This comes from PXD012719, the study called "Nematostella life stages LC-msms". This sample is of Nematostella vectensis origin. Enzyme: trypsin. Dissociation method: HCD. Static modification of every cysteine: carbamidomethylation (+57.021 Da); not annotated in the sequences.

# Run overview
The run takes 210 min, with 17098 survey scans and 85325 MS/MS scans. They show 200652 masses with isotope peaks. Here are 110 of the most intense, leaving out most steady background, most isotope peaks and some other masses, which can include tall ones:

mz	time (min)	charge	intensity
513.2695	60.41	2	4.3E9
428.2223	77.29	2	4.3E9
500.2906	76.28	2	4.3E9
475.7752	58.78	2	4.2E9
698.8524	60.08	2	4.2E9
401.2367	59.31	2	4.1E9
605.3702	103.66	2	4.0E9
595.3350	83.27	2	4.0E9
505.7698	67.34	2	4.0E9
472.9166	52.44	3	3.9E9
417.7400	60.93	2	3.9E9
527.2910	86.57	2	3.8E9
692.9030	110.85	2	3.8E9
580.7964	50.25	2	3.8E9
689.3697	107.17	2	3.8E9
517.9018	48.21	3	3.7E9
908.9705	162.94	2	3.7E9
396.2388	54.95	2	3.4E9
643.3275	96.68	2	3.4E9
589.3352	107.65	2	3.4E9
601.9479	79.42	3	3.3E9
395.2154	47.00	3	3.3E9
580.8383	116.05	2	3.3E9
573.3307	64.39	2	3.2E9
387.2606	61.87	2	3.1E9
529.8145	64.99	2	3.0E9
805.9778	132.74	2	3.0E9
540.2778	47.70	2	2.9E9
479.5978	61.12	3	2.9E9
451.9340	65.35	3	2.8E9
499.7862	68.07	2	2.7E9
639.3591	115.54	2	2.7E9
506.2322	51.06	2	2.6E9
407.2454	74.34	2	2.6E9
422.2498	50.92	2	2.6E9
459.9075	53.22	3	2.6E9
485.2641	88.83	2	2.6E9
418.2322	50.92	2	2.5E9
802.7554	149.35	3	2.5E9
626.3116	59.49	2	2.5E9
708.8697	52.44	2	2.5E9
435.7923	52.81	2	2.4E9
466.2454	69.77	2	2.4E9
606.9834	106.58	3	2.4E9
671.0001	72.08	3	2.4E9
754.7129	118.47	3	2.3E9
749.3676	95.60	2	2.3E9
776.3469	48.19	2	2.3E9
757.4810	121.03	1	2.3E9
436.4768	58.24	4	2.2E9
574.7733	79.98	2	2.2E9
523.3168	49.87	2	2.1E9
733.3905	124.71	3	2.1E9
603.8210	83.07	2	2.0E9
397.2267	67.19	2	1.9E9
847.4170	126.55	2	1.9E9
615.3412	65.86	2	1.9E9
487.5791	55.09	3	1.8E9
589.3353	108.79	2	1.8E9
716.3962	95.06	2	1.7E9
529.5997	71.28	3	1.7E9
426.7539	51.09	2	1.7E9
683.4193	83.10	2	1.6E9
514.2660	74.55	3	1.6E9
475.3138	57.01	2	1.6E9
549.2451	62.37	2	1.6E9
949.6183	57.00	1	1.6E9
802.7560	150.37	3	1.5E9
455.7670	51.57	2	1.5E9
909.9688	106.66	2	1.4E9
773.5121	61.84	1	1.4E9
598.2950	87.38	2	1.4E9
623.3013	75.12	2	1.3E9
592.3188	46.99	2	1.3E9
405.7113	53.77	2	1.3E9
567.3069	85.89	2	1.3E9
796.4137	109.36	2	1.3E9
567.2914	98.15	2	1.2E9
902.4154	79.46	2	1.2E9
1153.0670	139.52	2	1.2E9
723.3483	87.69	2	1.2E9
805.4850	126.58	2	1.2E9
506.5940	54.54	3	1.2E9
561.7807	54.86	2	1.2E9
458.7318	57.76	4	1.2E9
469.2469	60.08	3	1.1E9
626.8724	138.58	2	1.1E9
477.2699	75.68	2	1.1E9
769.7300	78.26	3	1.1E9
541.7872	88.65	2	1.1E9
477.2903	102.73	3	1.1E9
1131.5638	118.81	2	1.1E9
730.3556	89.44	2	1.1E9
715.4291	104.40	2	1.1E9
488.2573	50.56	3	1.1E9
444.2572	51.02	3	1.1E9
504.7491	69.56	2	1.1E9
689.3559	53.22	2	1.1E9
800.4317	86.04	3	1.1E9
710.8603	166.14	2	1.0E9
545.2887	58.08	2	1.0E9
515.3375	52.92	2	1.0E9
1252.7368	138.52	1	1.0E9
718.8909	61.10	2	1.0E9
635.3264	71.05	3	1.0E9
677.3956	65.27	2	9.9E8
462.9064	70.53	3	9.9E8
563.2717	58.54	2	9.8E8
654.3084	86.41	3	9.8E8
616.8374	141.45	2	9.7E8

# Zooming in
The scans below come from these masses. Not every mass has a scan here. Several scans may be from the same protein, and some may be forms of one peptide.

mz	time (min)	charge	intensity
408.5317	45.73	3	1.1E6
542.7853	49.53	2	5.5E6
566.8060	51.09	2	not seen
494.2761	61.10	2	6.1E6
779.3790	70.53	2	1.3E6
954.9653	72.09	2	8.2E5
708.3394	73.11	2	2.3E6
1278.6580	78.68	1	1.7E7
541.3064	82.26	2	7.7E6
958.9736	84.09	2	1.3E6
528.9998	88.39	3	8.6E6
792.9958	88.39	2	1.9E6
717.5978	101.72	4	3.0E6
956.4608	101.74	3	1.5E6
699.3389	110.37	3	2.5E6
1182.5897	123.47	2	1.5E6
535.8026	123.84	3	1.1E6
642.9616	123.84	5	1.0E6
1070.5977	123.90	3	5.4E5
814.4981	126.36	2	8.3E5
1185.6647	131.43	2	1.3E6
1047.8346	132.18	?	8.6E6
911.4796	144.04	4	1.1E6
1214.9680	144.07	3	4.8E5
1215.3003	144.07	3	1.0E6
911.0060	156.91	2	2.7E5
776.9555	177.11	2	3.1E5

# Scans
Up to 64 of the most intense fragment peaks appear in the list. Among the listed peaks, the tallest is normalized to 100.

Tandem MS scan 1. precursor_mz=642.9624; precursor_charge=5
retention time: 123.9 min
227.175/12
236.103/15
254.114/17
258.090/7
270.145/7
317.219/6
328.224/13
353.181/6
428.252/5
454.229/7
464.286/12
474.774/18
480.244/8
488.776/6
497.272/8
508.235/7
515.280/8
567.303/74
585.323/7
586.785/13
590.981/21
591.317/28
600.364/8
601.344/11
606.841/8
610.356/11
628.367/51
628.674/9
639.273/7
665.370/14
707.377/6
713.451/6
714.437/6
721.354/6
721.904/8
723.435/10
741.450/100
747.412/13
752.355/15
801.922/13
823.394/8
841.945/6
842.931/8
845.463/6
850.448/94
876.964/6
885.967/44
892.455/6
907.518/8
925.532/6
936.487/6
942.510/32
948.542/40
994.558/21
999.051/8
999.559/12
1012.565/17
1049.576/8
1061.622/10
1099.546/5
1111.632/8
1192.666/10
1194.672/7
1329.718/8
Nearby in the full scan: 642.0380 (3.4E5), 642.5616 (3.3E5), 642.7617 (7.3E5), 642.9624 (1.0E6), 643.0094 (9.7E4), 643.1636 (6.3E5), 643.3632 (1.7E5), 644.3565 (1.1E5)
Peak assignments: 317.219 y3, 464.286 y4, 601.344 y5, 714.437 y6, 948.542 y8, 474.774 y8 2+, 1061.622 y9, 1192.666 y10, 1329.718 y11, 665.370 y11 2+, 721.904 y12 2+, 801.922 y13 2+, 850.448 y14 2+, 567.303 y14 3+, 885.967 y15 2+, 590.981 y15 3+, 942.510 y16 2+, 628.674 y16 3+, 999.051 y17 2+, 1049.576 y18 2+, 428.252 b4, 515.280 b5, 628.367 b6, 741.450 b7, 925.532 b9, 1012.565 b10, 1111.632 b11, 606.841 b12 2+, 841.945 y14-NH3 2+, 497.272 b5-H2O, 610.356 b6-H2O, 723.435 b7-H2O, 907.518 b9-H2O, 994.558 b10-H2O, 1194.672 b12-H2O, 713.451 a7, 227.175 int IL, 258.090 int PC, 328.224 int TLL, 508.235 int PCLH, 585.323 int PSSVTL, 639.273 int PCLHM, 752.355 int PCLHML, 591.317 y15 3+ M+1, 999.559 y17 2+ M+1
Putative peptide: KGELSILPSSVTLLAPCLHMLPHLHFGLK with an M+2 precursor (99%)
Source protein: Lysine--tRNA ligase (NEMVEDRAFT_v1g228574, A7RR97)

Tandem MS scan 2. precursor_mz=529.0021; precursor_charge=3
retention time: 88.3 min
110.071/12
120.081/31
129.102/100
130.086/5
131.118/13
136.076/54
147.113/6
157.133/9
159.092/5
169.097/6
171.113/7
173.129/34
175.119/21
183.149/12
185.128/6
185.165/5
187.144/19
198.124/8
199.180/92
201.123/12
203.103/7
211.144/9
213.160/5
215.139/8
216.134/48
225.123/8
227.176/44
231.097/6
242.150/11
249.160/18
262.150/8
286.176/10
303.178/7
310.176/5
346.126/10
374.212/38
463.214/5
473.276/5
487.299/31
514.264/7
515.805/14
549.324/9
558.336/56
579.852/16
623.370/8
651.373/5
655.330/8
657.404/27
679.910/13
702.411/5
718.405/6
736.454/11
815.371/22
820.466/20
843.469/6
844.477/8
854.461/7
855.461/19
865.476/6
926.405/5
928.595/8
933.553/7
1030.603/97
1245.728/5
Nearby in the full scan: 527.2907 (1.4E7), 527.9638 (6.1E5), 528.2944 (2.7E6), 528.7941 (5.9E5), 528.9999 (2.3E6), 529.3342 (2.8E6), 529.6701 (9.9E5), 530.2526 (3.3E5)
Peak assignments: 175.119 y1, 303.178 y2, 374.212 y3, 487.299 y4, 558.336 y5, 657.404 y6, 820.466 y7, 933.553 y8, 1030.603 y9, 515.805 y9 2+, 579.852 y10 2+, 1245.728 y11, 623.370 y11 2+, 679.910 y12 2+, 736.454 y13 2+, 227.176 b2, 928.595 b8, 199.180 a2, 157.133 int AL-CO, 171.113 int VA, 173.129 int IS-CO, 183.149 int PL-CO, 185.128 int AL, 198.124 int SK-H2O, 201.123 int IS, 211.144 int PL, 216.134 int SK, 473.276 int PLYV, 136.076 imm(Y)
Putative peptide: ILISKPLYVALAQR (99%)
Source protein: Polyadenylate-binding protein (NEMVEDRAFT_v1g230864, A7SSV8)

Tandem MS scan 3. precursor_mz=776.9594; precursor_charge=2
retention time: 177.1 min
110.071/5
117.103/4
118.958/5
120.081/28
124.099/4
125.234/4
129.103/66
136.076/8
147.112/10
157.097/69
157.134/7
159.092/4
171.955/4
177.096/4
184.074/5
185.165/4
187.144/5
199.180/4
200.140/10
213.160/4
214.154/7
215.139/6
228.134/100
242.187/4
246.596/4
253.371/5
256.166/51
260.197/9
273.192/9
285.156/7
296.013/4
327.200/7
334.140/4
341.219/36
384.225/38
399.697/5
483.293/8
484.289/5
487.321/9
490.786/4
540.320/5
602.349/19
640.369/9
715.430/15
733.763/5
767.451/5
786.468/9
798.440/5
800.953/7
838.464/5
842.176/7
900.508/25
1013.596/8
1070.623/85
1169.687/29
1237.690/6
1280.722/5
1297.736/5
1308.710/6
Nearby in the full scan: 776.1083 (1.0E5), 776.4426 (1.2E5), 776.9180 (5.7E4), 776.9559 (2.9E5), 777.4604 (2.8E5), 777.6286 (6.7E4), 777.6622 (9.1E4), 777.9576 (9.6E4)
Peak assignments: 147.112 y1, 260.197 y2, 487.321 y4, 602.349 y5, 715.430 y6, 786.468 y7, 900.508 y8, 1013.596 y9, 1070.623 y10, 1169.687 y11, 1297.736 y12, 157.097 b1, 256.166 b2, 384.225 b3, 483.293 b4, 540.320 b5, 767.451 b7, 838.464 b8, 242.187 y2-H2O, 1280.722 y12-NH3, 640.369 y12-H2O 2+, 129.103 a1, 200.140 int VQ-CO, 228.134 int VQ, 285.156 int QVG, 327.200 int VQV, 341.219 int NIL
Putative peptide: [+43.0058]-IVQVGLNALDNILK (90%)
Source protein: Importin subunit alpha (NEMVEDRAFT_v1g169201, A7SD78)

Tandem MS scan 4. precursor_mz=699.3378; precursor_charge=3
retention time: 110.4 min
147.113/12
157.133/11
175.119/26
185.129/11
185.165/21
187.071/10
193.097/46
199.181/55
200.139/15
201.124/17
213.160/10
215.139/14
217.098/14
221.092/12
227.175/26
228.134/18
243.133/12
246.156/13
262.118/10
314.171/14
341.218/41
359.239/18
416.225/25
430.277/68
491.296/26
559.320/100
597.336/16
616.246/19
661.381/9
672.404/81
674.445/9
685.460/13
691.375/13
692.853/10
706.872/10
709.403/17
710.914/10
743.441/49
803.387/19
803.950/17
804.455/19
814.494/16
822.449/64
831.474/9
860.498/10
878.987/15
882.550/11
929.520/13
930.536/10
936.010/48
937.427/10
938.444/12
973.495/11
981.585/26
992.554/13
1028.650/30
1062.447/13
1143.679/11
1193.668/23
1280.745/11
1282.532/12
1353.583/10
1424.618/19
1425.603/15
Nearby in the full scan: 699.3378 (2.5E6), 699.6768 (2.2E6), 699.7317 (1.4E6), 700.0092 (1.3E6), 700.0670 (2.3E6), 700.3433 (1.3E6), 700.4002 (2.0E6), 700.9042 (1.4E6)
Peak assignments: 175.119 y1, 246.156 y2, 359.239 y3, 430.277 y4, 559.320 y5, 672.404 y6, 743.441 y7, 929.520 y9, 221.092 b2, 937.427 b8, 1282.532 b11, 1353.583 b12, 1424.618 b13, 193.097 a2, 314.171 int ALE
Putative peptide: GYGFVHFETEDAALEAIAR (99%)
Source protein: Polyadenylate-binding protein (NEMVEDRAFT_v1g230864, A7SSV8)

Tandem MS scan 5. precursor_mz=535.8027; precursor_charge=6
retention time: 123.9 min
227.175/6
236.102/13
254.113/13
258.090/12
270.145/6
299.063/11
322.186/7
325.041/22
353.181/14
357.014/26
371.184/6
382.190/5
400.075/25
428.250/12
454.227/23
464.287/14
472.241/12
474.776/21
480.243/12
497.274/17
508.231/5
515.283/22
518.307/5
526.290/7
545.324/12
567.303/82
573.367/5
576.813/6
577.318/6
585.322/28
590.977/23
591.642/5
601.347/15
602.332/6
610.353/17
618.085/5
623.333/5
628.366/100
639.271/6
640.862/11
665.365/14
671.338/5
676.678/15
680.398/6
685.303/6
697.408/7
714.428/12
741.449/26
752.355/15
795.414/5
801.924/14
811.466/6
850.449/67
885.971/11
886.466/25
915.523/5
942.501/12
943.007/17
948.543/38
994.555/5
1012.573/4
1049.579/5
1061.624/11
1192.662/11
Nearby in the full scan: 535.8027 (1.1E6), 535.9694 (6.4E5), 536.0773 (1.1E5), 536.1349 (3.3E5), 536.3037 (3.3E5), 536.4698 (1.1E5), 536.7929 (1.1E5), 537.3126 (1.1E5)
Peak assignments: 464.287 y4, 601.347 y5, 714.428 y6, 948.543 y8, 474.776 y8 2+, 1061.624 y9, 1192.662 y10, 665.365 y11 2+, 801.924 y13 2+, 850.449 y14 2+, 567.303 y14 3+, 885.971 y15 2+, 590.977 y15 3+, 942.501 y16 2+, 1049.579 y18 2+, 428.250 b4, 515.283 b5, 628.366 b6, 741.449 b7, 1012.573 b10, 697.408 y6-NH3, 497.274 b5-H2O, 610.353 b6-H2O, 994.555 b10-H2O, 227.175 int IL, 258.090 int PC, 382.190 int LHM, 472.241 int PSSVT, 508.231 int PCLH, 585.322 int PSSVTL, 639.271 int PCLHM, 752.355 int PCLHML, 886.466 y15 2+ M+1, 943.007 y16 2+ M+1
Putative peptide: KGELSILPSSVTLLAPCLHMLPHLHFGLK with an M+1 precursor (99%)
Source protein: Lysine--tRNA ligase (NEMVEDRAFT_v1g228574, A7RR97)

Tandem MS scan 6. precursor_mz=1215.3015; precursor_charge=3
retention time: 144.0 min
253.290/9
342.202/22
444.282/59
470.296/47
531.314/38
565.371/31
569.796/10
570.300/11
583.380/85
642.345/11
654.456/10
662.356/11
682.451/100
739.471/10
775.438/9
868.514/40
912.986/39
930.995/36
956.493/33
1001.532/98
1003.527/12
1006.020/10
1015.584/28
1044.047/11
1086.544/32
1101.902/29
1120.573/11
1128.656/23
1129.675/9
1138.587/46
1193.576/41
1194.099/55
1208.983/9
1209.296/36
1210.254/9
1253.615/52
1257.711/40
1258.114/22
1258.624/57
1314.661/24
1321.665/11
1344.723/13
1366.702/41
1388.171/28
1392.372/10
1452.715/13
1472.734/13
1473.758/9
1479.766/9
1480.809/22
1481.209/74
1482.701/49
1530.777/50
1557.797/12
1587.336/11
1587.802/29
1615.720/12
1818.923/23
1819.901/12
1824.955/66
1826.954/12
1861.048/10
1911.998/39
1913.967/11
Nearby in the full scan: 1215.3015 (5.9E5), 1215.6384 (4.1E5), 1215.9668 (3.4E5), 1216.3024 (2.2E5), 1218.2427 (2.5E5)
Peak assignments: 444.282 y4, 531.314 y5, 662.356 y6, 775.438 y7, 1001.532 y9, 1138.587 y10, 569.796 y10 2+, 1253.615 y11, 1366.702 y12, 1479.766 y13, 1824.955 y16, 912.986 y16 2+, 1911.998 y17, 956.493 y17 2+, 1006.020 y18 2+, 1193.576 y21 2+, 1258.114 y22 2+, 1314.661 y23 2+, 1388.171 y24 2+, 1452.715 y25 2+, 1481.209 y26 2+, 1530.777 y27 2+, 342.202 b3, 470.296 b4, 583.380 b5, 682.451 b6, 739.471 b7, 868.514 b8, 1015.584 b9, 1128.656 b10, 1257.711 b11, 1344.723 b12, 1818.923 b16, 1321.665 b23 2+, 1120.573 y10-H2O, 1472.734 y26-NH3 2+, 565.371 b5-H2O, 654.456 a6, 1208.983 precursor-H2O 3+, 1209.296 precursor-NH3 3+, 570.300 y10 2+ M+1, 1258.624 y22 2+ M+1
Putative peptide: LLDKLVGEFLESQCVSPTFIIDHPEIMSPLSK with an M+1 precursor (99%)
Source protein: Lysine--tRNA ligase (NEMVEDRAFT_v1g228574, A7RR97)

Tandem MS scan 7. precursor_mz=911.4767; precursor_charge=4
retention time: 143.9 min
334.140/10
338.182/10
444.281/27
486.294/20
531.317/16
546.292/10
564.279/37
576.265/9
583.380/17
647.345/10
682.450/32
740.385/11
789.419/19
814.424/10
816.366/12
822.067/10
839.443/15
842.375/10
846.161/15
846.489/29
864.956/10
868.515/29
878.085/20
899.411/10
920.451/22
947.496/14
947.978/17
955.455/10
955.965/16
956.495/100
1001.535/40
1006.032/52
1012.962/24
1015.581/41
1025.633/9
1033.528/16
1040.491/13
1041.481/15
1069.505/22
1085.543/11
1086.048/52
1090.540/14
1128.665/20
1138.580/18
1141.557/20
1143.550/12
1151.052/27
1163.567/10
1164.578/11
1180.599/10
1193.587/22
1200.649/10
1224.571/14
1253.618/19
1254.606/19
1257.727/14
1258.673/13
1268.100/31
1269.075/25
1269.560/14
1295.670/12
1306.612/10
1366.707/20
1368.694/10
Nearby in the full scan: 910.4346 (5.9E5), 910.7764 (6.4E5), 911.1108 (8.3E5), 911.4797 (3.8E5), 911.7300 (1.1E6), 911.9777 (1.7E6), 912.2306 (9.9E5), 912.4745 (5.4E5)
Peak assignments: 444.281 y4, 531.317 y5, 1001.535 y9, 1138.580 y10, 1253.618 y11, 1366.707 y12, 956.495 y17 2+, 1006.032 y18 2+, 1086.048 y19 2+, 1193.587 y21 2+, 583.380 b5, 682.450 b6, 868.515 b8, 1015.581 b9, 1128.665 b10, 947.496 y17-H2O 2+, 947.978 y17-NH3 2+, 1141.557 y20-NH3 2+, 334.140 int GEF
Putative peptide: LLDKLVGEFLESQCVSPTFIIDHPEIMSPLSK (99%)
Source protein: Lysine--tRNA ligase (NEMVEDRAFT_v1g228574, A7RR97)

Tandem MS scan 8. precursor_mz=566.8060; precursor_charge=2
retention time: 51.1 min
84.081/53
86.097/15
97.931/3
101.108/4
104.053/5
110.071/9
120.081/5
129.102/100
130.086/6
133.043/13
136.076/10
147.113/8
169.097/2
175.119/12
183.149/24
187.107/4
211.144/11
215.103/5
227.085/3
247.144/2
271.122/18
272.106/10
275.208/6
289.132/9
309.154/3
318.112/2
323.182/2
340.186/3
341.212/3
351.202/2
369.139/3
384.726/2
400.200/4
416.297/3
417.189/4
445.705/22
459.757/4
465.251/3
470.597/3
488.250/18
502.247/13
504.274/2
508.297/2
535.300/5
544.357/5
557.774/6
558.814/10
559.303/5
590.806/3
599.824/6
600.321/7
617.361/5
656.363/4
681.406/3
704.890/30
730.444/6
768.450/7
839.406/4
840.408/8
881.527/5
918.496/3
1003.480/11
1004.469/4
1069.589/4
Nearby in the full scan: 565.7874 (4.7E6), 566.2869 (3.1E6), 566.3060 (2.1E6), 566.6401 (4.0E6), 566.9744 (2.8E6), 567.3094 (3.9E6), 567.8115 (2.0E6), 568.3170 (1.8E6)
Peak assignments: 147.113 y1, 275.208 y2, 504.274 y4, 617.361 y5, 730.444 y6, 459.757 y8 2+, 215.103 b2, 129.102 y1-H2O, 130.086 y1-NH3, 187.107 a2, 84.081 imm(K-NH3), 86.097 imm(L/I), 101.108 imm(K), 104.053 imm(M)
Putative peptide: VDGMLLNDKK (90%)
Source protein: Polyadenylate-binding protein (NEMVEDRAFT_v1g230864, A7SSV8)

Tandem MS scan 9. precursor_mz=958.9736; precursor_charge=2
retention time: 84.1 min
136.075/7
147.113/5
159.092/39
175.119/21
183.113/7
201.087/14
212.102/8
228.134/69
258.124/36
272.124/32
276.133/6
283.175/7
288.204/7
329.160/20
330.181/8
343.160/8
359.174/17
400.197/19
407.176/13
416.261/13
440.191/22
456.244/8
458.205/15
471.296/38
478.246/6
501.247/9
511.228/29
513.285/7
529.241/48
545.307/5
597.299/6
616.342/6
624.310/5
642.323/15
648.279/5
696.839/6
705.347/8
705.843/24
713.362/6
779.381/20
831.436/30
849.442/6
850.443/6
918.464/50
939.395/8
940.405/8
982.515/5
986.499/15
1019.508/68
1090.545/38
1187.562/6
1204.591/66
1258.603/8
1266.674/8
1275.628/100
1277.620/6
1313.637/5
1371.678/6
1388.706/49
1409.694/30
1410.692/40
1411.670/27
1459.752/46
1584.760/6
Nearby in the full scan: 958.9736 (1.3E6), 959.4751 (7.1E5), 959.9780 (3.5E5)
Peak assignments: 175.119 y1, 288.204 y2, 416.261 y3, 545.307 y4, 616.342 y5, 831.436 y8, 918.464 y9, 1019.508 y10, 1090.545 y11, 1204.591 y12, 1275.628 y13, 1388.706 y14, 1459.752 y15, 201.087 b2, 272.124 b3, 458.205 b4, 529.241 b5, 642.323 b6, 713.362 b7, 1187.562 y12-NH3, 1258.603 y13-NH3, 1371.678 y14-NH3, 440.191 b4-H2O, 511.228 b5-H2O, 624.310 b6-H2O, 501.247 a5, 258.124 int AW, 329.160 int AAW, 400.197 int AAWA, 159.092 imm(W)
Putative peptide: EAAWAIANATSGGTAEQIR (99%)
Source protein: Importin subunit alpha (NEMVEDRAFT_v1g169201, A7SD78)

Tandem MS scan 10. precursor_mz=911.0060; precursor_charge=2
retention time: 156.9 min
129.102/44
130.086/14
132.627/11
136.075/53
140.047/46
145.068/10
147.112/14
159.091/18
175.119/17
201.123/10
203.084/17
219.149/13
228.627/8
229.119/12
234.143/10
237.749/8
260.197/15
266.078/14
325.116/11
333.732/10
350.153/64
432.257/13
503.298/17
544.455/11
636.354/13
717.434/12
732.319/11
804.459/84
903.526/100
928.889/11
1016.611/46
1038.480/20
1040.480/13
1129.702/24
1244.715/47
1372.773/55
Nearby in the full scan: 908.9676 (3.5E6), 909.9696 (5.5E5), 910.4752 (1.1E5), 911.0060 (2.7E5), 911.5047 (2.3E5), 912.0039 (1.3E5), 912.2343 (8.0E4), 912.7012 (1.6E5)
Peak assignments: 175.119 y1, 503.298 y5, 717.434 y7, 804.459 y8, 903.526 y9, 1016.611 y10, 1129.702 y11, 1244.715 y12, 1372.773 y13, 203.084 b2, 350.153 b3, 201.123 int DL-CO, 229.119 int DL
Putative peptide: AMFVQDLIVSTLGSALR (90%)
Source protein: RING-type E3 ubiquitin transferase (NEMVEDRAFT_v1g189692, A7SGR5)

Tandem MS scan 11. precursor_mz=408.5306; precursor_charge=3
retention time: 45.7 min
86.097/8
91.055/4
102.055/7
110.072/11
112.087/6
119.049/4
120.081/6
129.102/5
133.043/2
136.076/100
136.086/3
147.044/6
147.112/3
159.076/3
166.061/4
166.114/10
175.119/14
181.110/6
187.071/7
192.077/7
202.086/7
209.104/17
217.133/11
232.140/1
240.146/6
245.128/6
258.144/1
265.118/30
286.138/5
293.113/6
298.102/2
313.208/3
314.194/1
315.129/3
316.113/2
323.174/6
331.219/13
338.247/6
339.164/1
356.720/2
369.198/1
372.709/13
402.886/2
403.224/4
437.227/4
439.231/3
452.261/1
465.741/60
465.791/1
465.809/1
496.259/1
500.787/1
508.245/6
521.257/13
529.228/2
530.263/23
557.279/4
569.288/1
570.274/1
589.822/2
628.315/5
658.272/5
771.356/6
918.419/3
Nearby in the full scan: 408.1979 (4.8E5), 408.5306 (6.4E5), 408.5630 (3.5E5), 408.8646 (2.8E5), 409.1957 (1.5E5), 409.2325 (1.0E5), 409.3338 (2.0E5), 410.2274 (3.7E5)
Peak assignments: 175.119 y1, 232.140 y2, 369.198 y3, 529.228 y4, 265.118 y4 2+, 658.272 y5, 771.356 y6, 918.419 y7, 508.245 y8 2+, 339.164 y8 3+, 209.104 b2, 181.110 a2, 86.097 imm(L/I), 102.055 imm(E), 110.072 imm(H), 112.087 imm(R-NH3), 120.081 imm(F), 133.043 imm(C(cam))
Putative peptide: AHPFIECHGR (99%)
Source protein: Collagen IV NC1 domain-containing protein (V9GW22)

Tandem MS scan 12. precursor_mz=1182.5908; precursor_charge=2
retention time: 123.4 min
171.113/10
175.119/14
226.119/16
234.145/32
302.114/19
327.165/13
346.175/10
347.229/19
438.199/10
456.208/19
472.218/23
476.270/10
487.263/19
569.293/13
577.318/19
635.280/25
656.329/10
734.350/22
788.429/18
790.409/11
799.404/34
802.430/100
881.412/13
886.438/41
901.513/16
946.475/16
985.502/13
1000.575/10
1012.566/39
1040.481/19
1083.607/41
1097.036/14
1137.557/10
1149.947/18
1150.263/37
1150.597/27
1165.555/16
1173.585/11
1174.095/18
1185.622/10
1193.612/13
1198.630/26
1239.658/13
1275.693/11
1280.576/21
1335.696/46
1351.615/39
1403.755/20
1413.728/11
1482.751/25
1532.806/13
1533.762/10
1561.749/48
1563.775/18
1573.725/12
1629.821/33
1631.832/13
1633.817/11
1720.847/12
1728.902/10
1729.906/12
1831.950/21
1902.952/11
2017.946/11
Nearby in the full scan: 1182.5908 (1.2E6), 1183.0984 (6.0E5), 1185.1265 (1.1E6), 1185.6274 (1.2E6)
Peak assignments: no ion series assigned
Putative peptide: no confident match
Some peaks fit a peptide that may have been co-isolated: AVWDYVFFHDAPLPQTEISK (2+), giving 171.113 b2, 234.145 y2, 347.229 y3, 472.218 b4, 476.270 y4, 577.318 y5, 635.280 b5, 734.350 b6, 802.430 y7, 1012.566 y9, 1083.607 y10, 1198.630 y11, 1280.576 b10, 1335.696 y12, 1351.615 b11, 1482.751 y13, 1561.749 b13, 1629.821 y14, 1728.902 y15

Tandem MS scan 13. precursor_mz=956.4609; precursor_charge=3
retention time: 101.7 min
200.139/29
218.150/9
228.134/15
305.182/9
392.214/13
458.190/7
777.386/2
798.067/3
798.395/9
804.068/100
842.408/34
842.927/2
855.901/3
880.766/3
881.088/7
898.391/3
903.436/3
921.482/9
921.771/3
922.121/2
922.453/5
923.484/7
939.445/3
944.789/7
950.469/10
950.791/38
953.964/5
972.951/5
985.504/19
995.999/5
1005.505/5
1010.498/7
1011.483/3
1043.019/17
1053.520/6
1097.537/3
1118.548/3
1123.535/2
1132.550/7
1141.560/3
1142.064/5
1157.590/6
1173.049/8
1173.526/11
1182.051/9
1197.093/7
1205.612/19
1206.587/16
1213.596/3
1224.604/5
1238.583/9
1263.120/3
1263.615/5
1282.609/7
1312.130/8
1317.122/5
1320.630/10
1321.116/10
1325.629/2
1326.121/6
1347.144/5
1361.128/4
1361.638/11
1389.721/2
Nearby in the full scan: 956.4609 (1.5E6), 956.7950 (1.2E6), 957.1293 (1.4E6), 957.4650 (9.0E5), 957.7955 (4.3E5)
Peak assignments: 218.150 y2, 305.182 y3, 392.214 y4, 923.484 y9, 1010.498 y10, 1157.590 y11, 842.927 y15 2+, 985.504 y17 2+, 1043.019 y18 2+, 1205.612 y21 2+, 1263.120 y22 2+, 842.408 y22 3+, 1320.630 y23 2+, 228.134 b2, 458.190 b4, 898.391 b8, 855.901 b14 2+, 972.951 b16 2+, 1182.051 b20 2+, 1238.583 b21 2+, 1325.629 b23 2+, 1361.128 b24 2+, 777.386 y14-H2O 2+, 1197.093 y21-NH3 2+, 1312.130 y23-NH3 2+, 1173.049 b20-H2O 2+, 1173.526 b20-NH3 2+, 1317.122 b23-NH3 2+, 200.139 a2, 950.469 precursor-H2O 3+, 950.791 precursor-NH3 3+, 1263.615 y22 2+ M+1, 1326.121 b23 2+ M+1, 1361.638 b24 2+ M+1
Putative peptide: NLDDPIDDERLREEFSPYGTISSAK (99%)
Source protein: Polyadenylate-binding protein (NEMVEDRAFT_v1g230864, A7SSV8)

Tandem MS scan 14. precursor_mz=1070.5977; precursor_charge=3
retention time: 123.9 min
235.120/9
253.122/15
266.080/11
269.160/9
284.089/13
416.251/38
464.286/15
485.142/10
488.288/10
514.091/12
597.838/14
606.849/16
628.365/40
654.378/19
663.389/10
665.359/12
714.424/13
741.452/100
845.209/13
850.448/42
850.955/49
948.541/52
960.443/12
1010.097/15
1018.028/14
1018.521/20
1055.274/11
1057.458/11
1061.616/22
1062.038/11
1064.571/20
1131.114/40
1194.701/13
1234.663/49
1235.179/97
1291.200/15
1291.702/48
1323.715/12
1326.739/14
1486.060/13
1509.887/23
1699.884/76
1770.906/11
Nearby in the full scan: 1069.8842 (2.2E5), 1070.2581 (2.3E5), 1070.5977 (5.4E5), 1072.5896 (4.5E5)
Peak assignments: 464.286 y4, 714.424 y6, 948.541 y8, 1061.616 y9, 665.359 y11 2+, 1699.884 y14, 850.448 y14 2+, 1770.906 y15, 1234.663 y22 2+, 1291.200 y23 2+, 628.365 b6, 741.452 b7, 606.849 b12 2+, 663.389 b13 2+, 1509.887 b15, 1131.114 b21 2+, 597.838 b12-H2O 2+, 654.378 b13-H2O 2+, 1064.571 precursor-NH3 3+, 235.120 int PH, 850.955 y14 2+ M+1, 1291.702 y23 2+ M+1
Putative peptide: KGELSILPSSVTLLAPCLHMLPHLHFGLK with an M+1 precursor (90%)
Source protein: Lysine--tRNA ligase (NEMVEDRAFT_v1g228574, A7RR97)

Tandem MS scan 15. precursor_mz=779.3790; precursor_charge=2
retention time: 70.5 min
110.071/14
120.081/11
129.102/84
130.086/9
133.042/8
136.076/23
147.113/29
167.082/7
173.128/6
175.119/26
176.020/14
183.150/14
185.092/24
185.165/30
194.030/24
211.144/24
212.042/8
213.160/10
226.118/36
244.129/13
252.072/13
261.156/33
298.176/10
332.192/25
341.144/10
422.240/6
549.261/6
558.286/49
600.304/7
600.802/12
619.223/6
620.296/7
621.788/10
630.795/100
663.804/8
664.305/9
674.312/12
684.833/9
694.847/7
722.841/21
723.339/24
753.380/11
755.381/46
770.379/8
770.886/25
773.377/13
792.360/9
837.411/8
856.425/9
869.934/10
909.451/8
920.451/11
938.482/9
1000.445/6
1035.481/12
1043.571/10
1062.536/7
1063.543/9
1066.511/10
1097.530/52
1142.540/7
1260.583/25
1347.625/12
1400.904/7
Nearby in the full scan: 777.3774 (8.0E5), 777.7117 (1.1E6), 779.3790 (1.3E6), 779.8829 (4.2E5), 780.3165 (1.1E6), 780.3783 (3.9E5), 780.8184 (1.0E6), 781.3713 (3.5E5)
Peak assignments: 147.113 y1, 261.156 y2, 332.192 y3, 558.286 y5, 773.377 y7, 920.451 y8, 1035.481 y9, 1260.583 y11, 630.795 y11 2+, 1347.625 y12, 674.312 y12 2+, 722.841 y13 2+, 211.144 b2, 298.176 b3, 1097.530 b10, 129.102 y1-H2O, 130.086 y1-NH3, 244.129 y2-NH3, 621.788 y11-H2O 2+, 183.150 a2, 770.379 precursor-H2O 2+, 167.082 int PS-H2O, 185.092 int PS, 226.118 int PQ, 341.144 int PQD, 120.081 imm(F), 723.339 y13 2+ M+1
Putative peptide: LPSPQDFNTPEANK (99%)
Source protein: Lysine--tRNA ligase (NEMVEDRAFT_v1g228574, A7RR97)

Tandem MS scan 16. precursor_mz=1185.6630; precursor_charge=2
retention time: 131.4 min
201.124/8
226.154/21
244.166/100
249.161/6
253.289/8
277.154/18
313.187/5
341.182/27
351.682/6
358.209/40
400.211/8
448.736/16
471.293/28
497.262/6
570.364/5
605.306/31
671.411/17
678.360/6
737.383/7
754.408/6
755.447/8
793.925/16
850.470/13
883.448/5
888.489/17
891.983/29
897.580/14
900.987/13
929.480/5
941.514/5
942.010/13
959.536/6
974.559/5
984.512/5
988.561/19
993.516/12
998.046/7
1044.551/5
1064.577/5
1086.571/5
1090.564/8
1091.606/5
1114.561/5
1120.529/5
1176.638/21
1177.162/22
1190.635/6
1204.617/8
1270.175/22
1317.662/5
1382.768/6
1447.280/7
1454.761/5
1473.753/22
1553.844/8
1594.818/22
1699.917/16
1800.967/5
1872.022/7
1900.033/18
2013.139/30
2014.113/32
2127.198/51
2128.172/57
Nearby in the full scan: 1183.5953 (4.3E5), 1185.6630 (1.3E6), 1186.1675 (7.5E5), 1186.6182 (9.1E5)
Peak assignments: 244.166 y2, 358.209 y3, 471.293 y4, 570.364 y5, 671.411 y6, 897.580 y8, 1382.768 y12, 998.046 y18 2+, 277.154 b2, 988.561 b9, 1473.753 b13, 737.383 b13 2+, 793.925 b14 2+, 1699.917 b15, 850.470 b15 2+, 1800.967 b16, 900.987 b16 2+, 1900.033 b17, 2013.139 b18, 2127.198 b19, 226.154 y2-H2O, 341.182 y3-NH3, 891.983 b16-H2O 2+, 941.514 b17-H2O 2+, 942.010 b17-NH3 2+, 249.161 a2, 1176.638 precursor-H2O 2+, 1177.162 precursor-NH3 2+, 201.124 int TV
Putative peptide: YIVSQGAIRPLCDLLTVLNPK (99%)
Source protein: Importin subunit alpha (NEMVEDRAFT_v1g169201, A7SD78)

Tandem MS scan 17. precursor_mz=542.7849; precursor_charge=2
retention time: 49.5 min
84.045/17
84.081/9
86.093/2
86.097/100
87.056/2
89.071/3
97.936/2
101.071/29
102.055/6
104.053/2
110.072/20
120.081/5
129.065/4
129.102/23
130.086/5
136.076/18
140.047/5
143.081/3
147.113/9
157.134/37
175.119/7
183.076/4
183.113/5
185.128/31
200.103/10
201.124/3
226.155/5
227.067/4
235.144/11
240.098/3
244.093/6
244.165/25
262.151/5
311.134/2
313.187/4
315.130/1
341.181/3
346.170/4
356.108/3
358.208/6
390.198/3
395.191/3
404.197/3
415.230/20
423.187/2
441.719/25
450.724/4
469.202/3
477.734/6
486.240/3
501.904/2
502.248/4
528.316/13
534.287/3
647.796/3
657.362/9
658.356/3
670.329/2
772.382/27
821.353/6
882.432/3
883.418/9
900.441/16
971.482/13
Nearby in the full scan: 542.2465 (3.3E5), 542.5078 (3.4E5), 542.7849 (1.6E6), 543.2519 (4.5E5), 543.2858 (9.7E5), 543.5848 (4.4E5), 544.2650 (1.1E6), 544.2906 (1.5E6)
Peak assignments: 147.113 y1, 244.165 y2, 358.208 y3, 415.230 y4, 528.316 y5, 657.362 y6, 772.382 y7, 900.441 y8, 450.724 y8 2+, 971.482 y9, 486.240 y9 2+, 185.128 b2, 313.187 b3, 129.102 y1-H2O, 130.086 y1-NH3, 226.155 y2-H2O, 341.181 y3-NH3, 882.432 y8-H2O, 883.418 y8-NH3, 441.719 y8-H2O 2+, 477.734 y9-NH3 2+, 157.134 a2, 200.103 int AQ, 244.093 int QD, 315.130 int AQD, 84.045 imm(E-H2O), 84.081 imm(K-NH3), 86.097 imm(L/I), 87.056 imm(N), 101.071 imm(Q), 102.055 imm(E)
Putative peptide: IAQDELGNPK (99%)
Source protein: Polyadenylate-binding protein (NEMVEDRAFT_v1g230864, A7SSV8)

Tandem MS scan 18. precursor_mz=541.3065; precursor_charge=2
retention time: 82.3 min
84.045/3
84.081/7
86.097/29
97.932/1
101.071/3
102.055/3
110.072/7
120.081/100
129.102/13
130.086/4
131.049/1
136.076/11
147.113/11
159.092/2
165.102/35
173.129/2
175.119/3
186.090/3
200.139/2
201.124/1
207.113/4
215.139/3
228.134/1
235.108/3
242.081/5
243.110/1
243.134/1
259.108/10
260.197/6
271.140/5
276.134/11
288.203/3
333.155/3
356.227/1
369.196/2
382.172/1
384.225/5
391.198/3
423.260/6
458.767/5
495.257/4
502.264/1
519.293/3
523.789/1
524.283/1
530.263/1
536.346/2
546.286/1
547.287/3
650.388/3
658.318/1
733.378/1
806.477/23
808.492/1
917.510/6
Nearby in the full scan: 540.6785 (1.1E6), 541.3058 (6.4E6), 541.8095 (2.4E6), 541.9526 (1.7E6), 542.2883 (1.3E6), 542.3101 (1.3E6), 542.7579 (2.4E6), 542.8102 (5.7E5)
Peak assignments: 147.113 y1, 260.197 y2, 423.260 y3, 536.346 y4, 650.388 y5, 806.477 y7, 276.134 b2, 333.155 b3, 129.102 y1-H2O, 130.086 y1-NH3, 917.510 y8-NH3, 259.108 b2-NH3, 200.139 int NL-CO, 228.134 int NL, 271.140 int GVN, 384.225 int GVNL, 391.198 int NLY, 84.045 imm(Q-NH3), 84.081 imm(K-NH3), 86.097 imm(L/I), 101.071 imm(Q), 120.081 imm(F), 136.076 imm(Y)
Putative peptide: FQGVNLYIK (99%)
Source protein: Polyadenylate-binding protein (NEMVEDRAFT_v1g230864, A7SSV8)

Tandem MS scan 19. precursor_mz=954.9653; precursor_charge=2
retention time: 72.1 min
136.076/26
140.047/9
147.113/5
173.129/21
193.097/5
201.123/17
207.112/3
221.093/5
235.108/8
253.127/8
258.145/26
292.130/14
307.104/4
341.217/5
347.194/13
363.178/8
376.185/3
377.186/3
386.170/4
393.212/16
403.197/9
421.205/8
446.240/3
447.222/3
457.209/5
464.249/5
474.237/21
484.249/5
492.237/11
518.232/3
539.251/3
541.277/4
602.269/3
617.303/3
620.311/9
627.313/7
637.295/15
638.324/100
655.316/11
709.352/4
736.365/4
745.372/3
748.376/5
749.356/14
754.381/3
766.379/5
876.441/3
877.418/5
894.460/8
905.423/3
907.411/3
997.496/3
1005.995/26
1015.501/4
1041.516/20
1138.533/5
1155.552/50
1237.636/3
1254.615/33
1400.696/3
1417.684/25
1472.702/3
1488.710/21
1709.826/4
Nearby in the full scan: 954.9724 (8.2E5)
Peak assignments: 147.113 y1, 347.194 y3, 484.249 y4, 541.277 y5, 638.324 y6, 766.379 y7, 894.460 y8, 1041.516 y9, 1155.552 y10, 1254.615 y11, 1417.684 y12, 709.352 y12 2+, 1488.710 y13, 201.123 b2, 258.145 b3, 421.205 b4, 492.237 b5, 655.316 b6, 754.381 b7, 1015.501 b9, 620.311 y6-H2O, 748.376 y7-H2O, 749.356 y7-NH3, 876.441 y8-H2O, 877.418 y8-NH3, 1138.533 y10-NH3, 403.197 b4-H2O, 474.237 b5-H2O, 637.295 b6-H2O, 736.365 b7-H2O, 997.496 b9-H2O, 173.129 a2, 393.212 a4, 464.249 a5, 627.313 a6, 193.097 int GY-CO, 207.112 int YA-CO, 221.093 int GY, 235.108 int YA, 292.130 int GYA, 363.178 int PGHA, 518.232 int NFQQ, 136.076 imm(Y)
Putative peptide: SLGYAYVNFQQPGHAEK (99%)
Source protein: Polyadenylate-binding protein (NEMVEDRAFT_v1g230864, A7SSV8)

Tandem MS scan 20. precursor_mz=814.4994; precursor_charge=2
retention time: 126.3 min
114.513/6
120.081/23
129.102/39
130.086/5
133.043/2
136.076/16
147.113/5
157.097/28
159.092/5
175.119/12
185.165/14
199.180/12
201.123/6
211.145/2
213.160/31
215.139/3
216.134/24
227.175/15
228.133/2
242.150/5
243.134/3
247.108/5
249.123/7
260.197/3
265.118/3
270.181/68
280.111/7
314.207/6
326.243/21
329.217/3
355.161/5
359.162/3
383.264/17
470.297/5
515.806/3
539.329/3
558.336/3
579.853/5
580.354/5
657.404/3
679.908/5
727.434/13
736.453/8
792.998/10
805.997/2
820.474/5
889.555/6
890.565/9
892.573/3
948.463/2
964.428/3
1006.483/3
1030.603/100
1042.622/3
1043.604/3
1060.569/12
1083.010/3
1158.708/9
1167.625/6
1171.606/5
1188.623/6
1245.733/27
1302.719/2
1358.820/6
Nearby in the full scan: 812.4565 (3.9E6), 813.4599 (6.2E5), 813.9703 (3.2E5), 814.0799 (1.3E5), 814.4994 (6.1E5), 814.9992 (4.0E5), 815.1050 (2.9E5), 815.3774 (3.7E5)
Compared with scan 2, this peptide measures about 43.00 Da heavier. The peaks in common include scan 2's y6, y7, y9, y9 2+, y10 2+, y11, y12 2+ and y13 2+. Moved by the same mass: that scan's b2 to 270.181.
Peak assignments: 175.119 y1, 558.336 y5, 657.404 y6, 820.474 y7, 1030.603 y9, 515.806 y9 2+, 1158.708 y10, 579.853 y10 2+, 1245.733 y11, 1358.820 y12, 679.908 y12 2+, 736.453 y13 2+, 157.097 b1, 270.181 b2, 383.264 b3, 470.297 b4, 129.102 a1, 199.180 int LI-CO, 201.123 int IS, 211.145 int PL, 216.134 int SK, 227.175 int LI, 314.207 int LIS, 329.217 int ISK, 136.076 imm(Y), 580.354 y10 2+ M+1
Putative peptide: [+43.0058]-ILISKPLYVALAQR (85%); or anything else (15%)
Source protein: Polyadenylate-binding protein (NEMVEDRAFT_v1g230864, A7SSV8)

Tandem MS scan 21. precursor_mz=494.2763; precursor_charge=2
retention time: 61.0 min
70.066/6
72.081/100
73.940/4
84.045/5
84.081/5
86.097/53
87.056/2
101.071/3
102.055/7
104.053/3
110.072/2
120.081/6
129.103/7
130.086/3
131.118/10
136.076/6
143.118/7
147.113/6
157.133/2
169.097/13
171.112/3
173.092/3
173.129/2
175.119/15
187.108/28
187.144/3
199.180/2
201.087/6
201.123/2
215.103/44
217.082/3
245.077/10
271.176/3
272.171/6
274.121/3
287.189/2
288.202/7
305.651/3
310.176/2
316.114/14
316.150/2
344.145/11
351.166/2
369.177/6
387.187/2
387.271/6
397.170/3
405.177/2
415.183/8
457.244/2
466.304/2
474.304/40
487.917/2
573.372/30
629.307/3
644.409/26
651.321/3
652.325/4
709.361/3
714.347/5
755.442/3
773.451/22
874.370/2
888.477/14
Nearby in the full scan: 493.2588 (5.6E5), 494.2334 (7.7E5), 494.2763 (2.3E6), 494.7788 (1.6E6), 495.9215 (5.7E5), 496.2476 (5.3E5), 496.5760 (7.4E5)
Peak assignments: 175.119 y1, 288.202 y2, 387.271 y3, 474.304 y4, 573.372 y5, 287.189 y5 2+, 644.409 y6, 773.451 y7, 888.477 y8, 215.103 b2, 344.145 b3, 415.183 b4, 271.176 y2-NH3, 755.442 y7-H2O, 397.170 b4-H2O, 187.108 a2, 316.150 a3, 387.187 a4, 143.118 int AV-CO, 171.112 int AV, 173.092 int EA-CO, 201.087 int EA, 217.082 int DE-CO, 245.077 int DE, 316.114 int DEA, 72.081 imm(V), 84.045 imm(E-H2O), 86.097 imm(L/I), 102.055 imm(E)
Putative peptide: VDEAVSVLR (99%)
Source protein: Polyadenylate-binding protein (NEMVEDRAFT_v1g230864, A7SSV8)

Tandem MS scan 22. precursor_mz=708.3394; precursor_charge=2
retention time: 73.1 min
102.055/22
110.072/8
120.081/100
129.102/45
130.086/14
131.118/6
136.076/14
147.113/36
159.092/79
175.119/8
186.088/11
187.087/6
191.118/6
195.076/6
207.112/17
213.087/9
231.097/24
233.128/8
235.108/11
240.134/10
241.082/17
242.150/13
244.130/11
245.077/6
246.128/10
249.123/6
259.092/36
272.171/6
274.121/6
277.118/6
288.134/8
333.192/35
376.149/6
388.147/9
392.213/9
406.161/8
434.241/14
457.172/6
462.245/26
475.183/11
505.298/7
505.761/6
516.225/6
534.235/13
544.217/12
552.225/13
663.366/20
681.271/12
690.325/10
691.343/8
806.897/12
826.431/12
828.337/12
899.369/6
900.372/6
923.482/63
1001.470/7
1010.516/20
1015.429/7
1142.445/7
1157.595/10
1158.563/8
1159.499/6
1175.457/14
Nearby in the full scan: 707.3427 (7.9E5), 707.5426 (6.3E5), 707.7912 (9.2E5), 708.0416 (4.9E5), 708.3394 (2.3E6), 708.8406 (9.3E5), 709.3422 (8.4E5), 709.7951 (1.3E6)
Against scan 13, the neutral mass is about 1451.70 Da lighter. The peaks in common include that scan's y4, y9 and y10.
Peak assignments: 147.113 y1, 392.213 y4, 505.298 y5, 663.366 y7, 826.431 y8, 923.482 y9, 462.245 y9 2+, 1010.516 y10, 505.761 y10 2+, 259.092 b2, 406.161 b3, 129.102 y1-H2O, 130.086 y1-NH3, 241.082 b2-H2O, 388.147 b3-H2O, 475.183 b4-H2O, 102.055 a1, 231.097 a2, 207.112 int FS-CO, 235.108 int FS, 249.123 int EF-CO, 277.118 int EF, 120.081 imm(F), 136.076 imm(Y)
Putative peptide: EEFSPYGTISSAK (99%)
Source protein: Polyadenylate-binding protein (NEMVEDRAFT_v1g230864, A7SSV8)

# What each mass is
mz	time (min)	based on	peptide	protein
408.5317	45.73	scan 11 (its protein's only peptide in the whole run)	AHPFIECHGR	Collagen IV NC1 domain-containing protein (V9GW22) (rests on one peptide)
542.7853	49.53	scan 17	IAQDELGNPK	Polyadenylate-binding protein (A7SSV8)
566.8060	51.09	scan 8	VDGMLLNDKK	Polyadenylate-binding protein (A7SSV8)
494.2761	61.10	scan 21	VDEAVSVLR	Polyadenylate-binding protein (A7SSV8)
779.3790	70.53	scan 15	LPSPQDFNTPEANK	Lysine--tRNA ligase (A7RR97)
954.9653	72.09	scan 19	SLGYAYVNFQQPGHAEK	Polyadenylate-binding protein (A7SSV8)
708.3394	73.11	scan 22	EEFSPYGTISSAK	Polyadenylate-binding protein (A7SSV8)
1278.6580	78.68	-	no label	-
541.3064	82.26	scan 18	FQGVNLYIK	Polyadenylate-binding protein (A7SSV8)
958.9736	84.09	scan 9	EAAWAIANATSGGTAEQIR	Importin subunit alpha (A7SD78)
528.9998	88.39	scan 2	ILISKPLYVALAQR	Polyadenylate-binding protein (A7SSV8)
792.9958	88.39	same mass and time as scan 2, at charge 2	ILISKPLYVALAQR	Polyadenylate-binding protein (A7SSV8)
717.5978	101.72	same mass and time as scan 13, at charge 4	NLDDPIDDERLREEFSPYGTISSAK	Polyadenylate-binding protein (A7SSV8)
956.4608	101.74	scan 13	NLDDPIDDERLREEFSPYGTISSAK	Polyadenylate-binding protein (A7SSV8)
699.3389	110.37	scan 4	GYGFVHFETEDAALEAIAR	Polyadenylate-binding protein (A7SSV8)
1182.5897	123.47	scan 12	no label	-
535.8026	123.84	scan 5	KGELSILPSSVTLLAPCLHMLPHLHFGLK with an M+1 precursor	Lysine--tRNA ligase (A7RR97)
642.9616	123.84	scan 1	KGELSILPSSVTLLAPCLHMLPHLHFGLK with an M+2 precursor	Lysine--tRNA ligase (A7RR97)
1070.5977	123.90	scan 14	KGELSILPSSVTLLAPCLHMLPHLHFGLK with an M+1 precursor	Lysine--tRNA ligase (A7RR97)
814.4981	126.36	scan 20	[+43.0058]-ILISKPLYVALAQR	Polyadenylate-binding protein (A7SSV8)
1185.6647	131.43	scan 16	YIVSQGAIRPLCDLLTVLNPK	Importin subunit alpha (A7SD78)
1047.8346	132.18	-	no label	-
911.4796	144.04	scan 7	LLDKLVGEFLESQCVSPTFIIDHPEIMSPLSK	Lysine--tRNA ligase (A7RR97)
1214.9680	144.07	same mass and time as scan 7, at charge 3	LLDKLVGEFLESQCVSPTFIIDHPEIMSPLSK	Lysine--tRNA ligase (A7RR97)
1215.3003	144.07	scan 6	LLDKLVGEFLESQCVSPTFIIDHPEIMSPLSK with an M+1 precursor	Lysine--tRNA ligase (A7RR97)
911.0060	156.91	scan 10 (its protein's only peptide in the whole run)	AMFVQDLIVSTLGSALR	RING-type E3 ubiquitin transferase (A7SGR5) (rests on one peptide)
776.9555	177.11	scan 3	[+43.0058]-IVQVGLNALDNILK	Importin subunit alpha (A7SD78)

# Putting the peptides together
- Scans 1, 5, 6, 7, 14 and 15: 3 peptides of Lysine--tRNA ligase (NEMVEDRAFT_v1g228574, A7RR97). These scans cover residues 165-193, 384-397 and 419-450 of its 569 residues.
- Scans 2, 4, 8, 13, 17, 18, 19, 20, 21 and 22: 9 peptides of Polyadenylate-binding protein (NEMVEDRAFT_v1g230864, A7SSV8). These scans cover residues 53-69, 132-170, 294-327, 361-374 and 558-566 of its 584 residues.
- Scans 3, 9 and 16: 3 peptides of Importin subunit alpha (NEMVEDRAFT_v1g169201, A7SD78). These scans cover residues 389-442 of its 527 residues.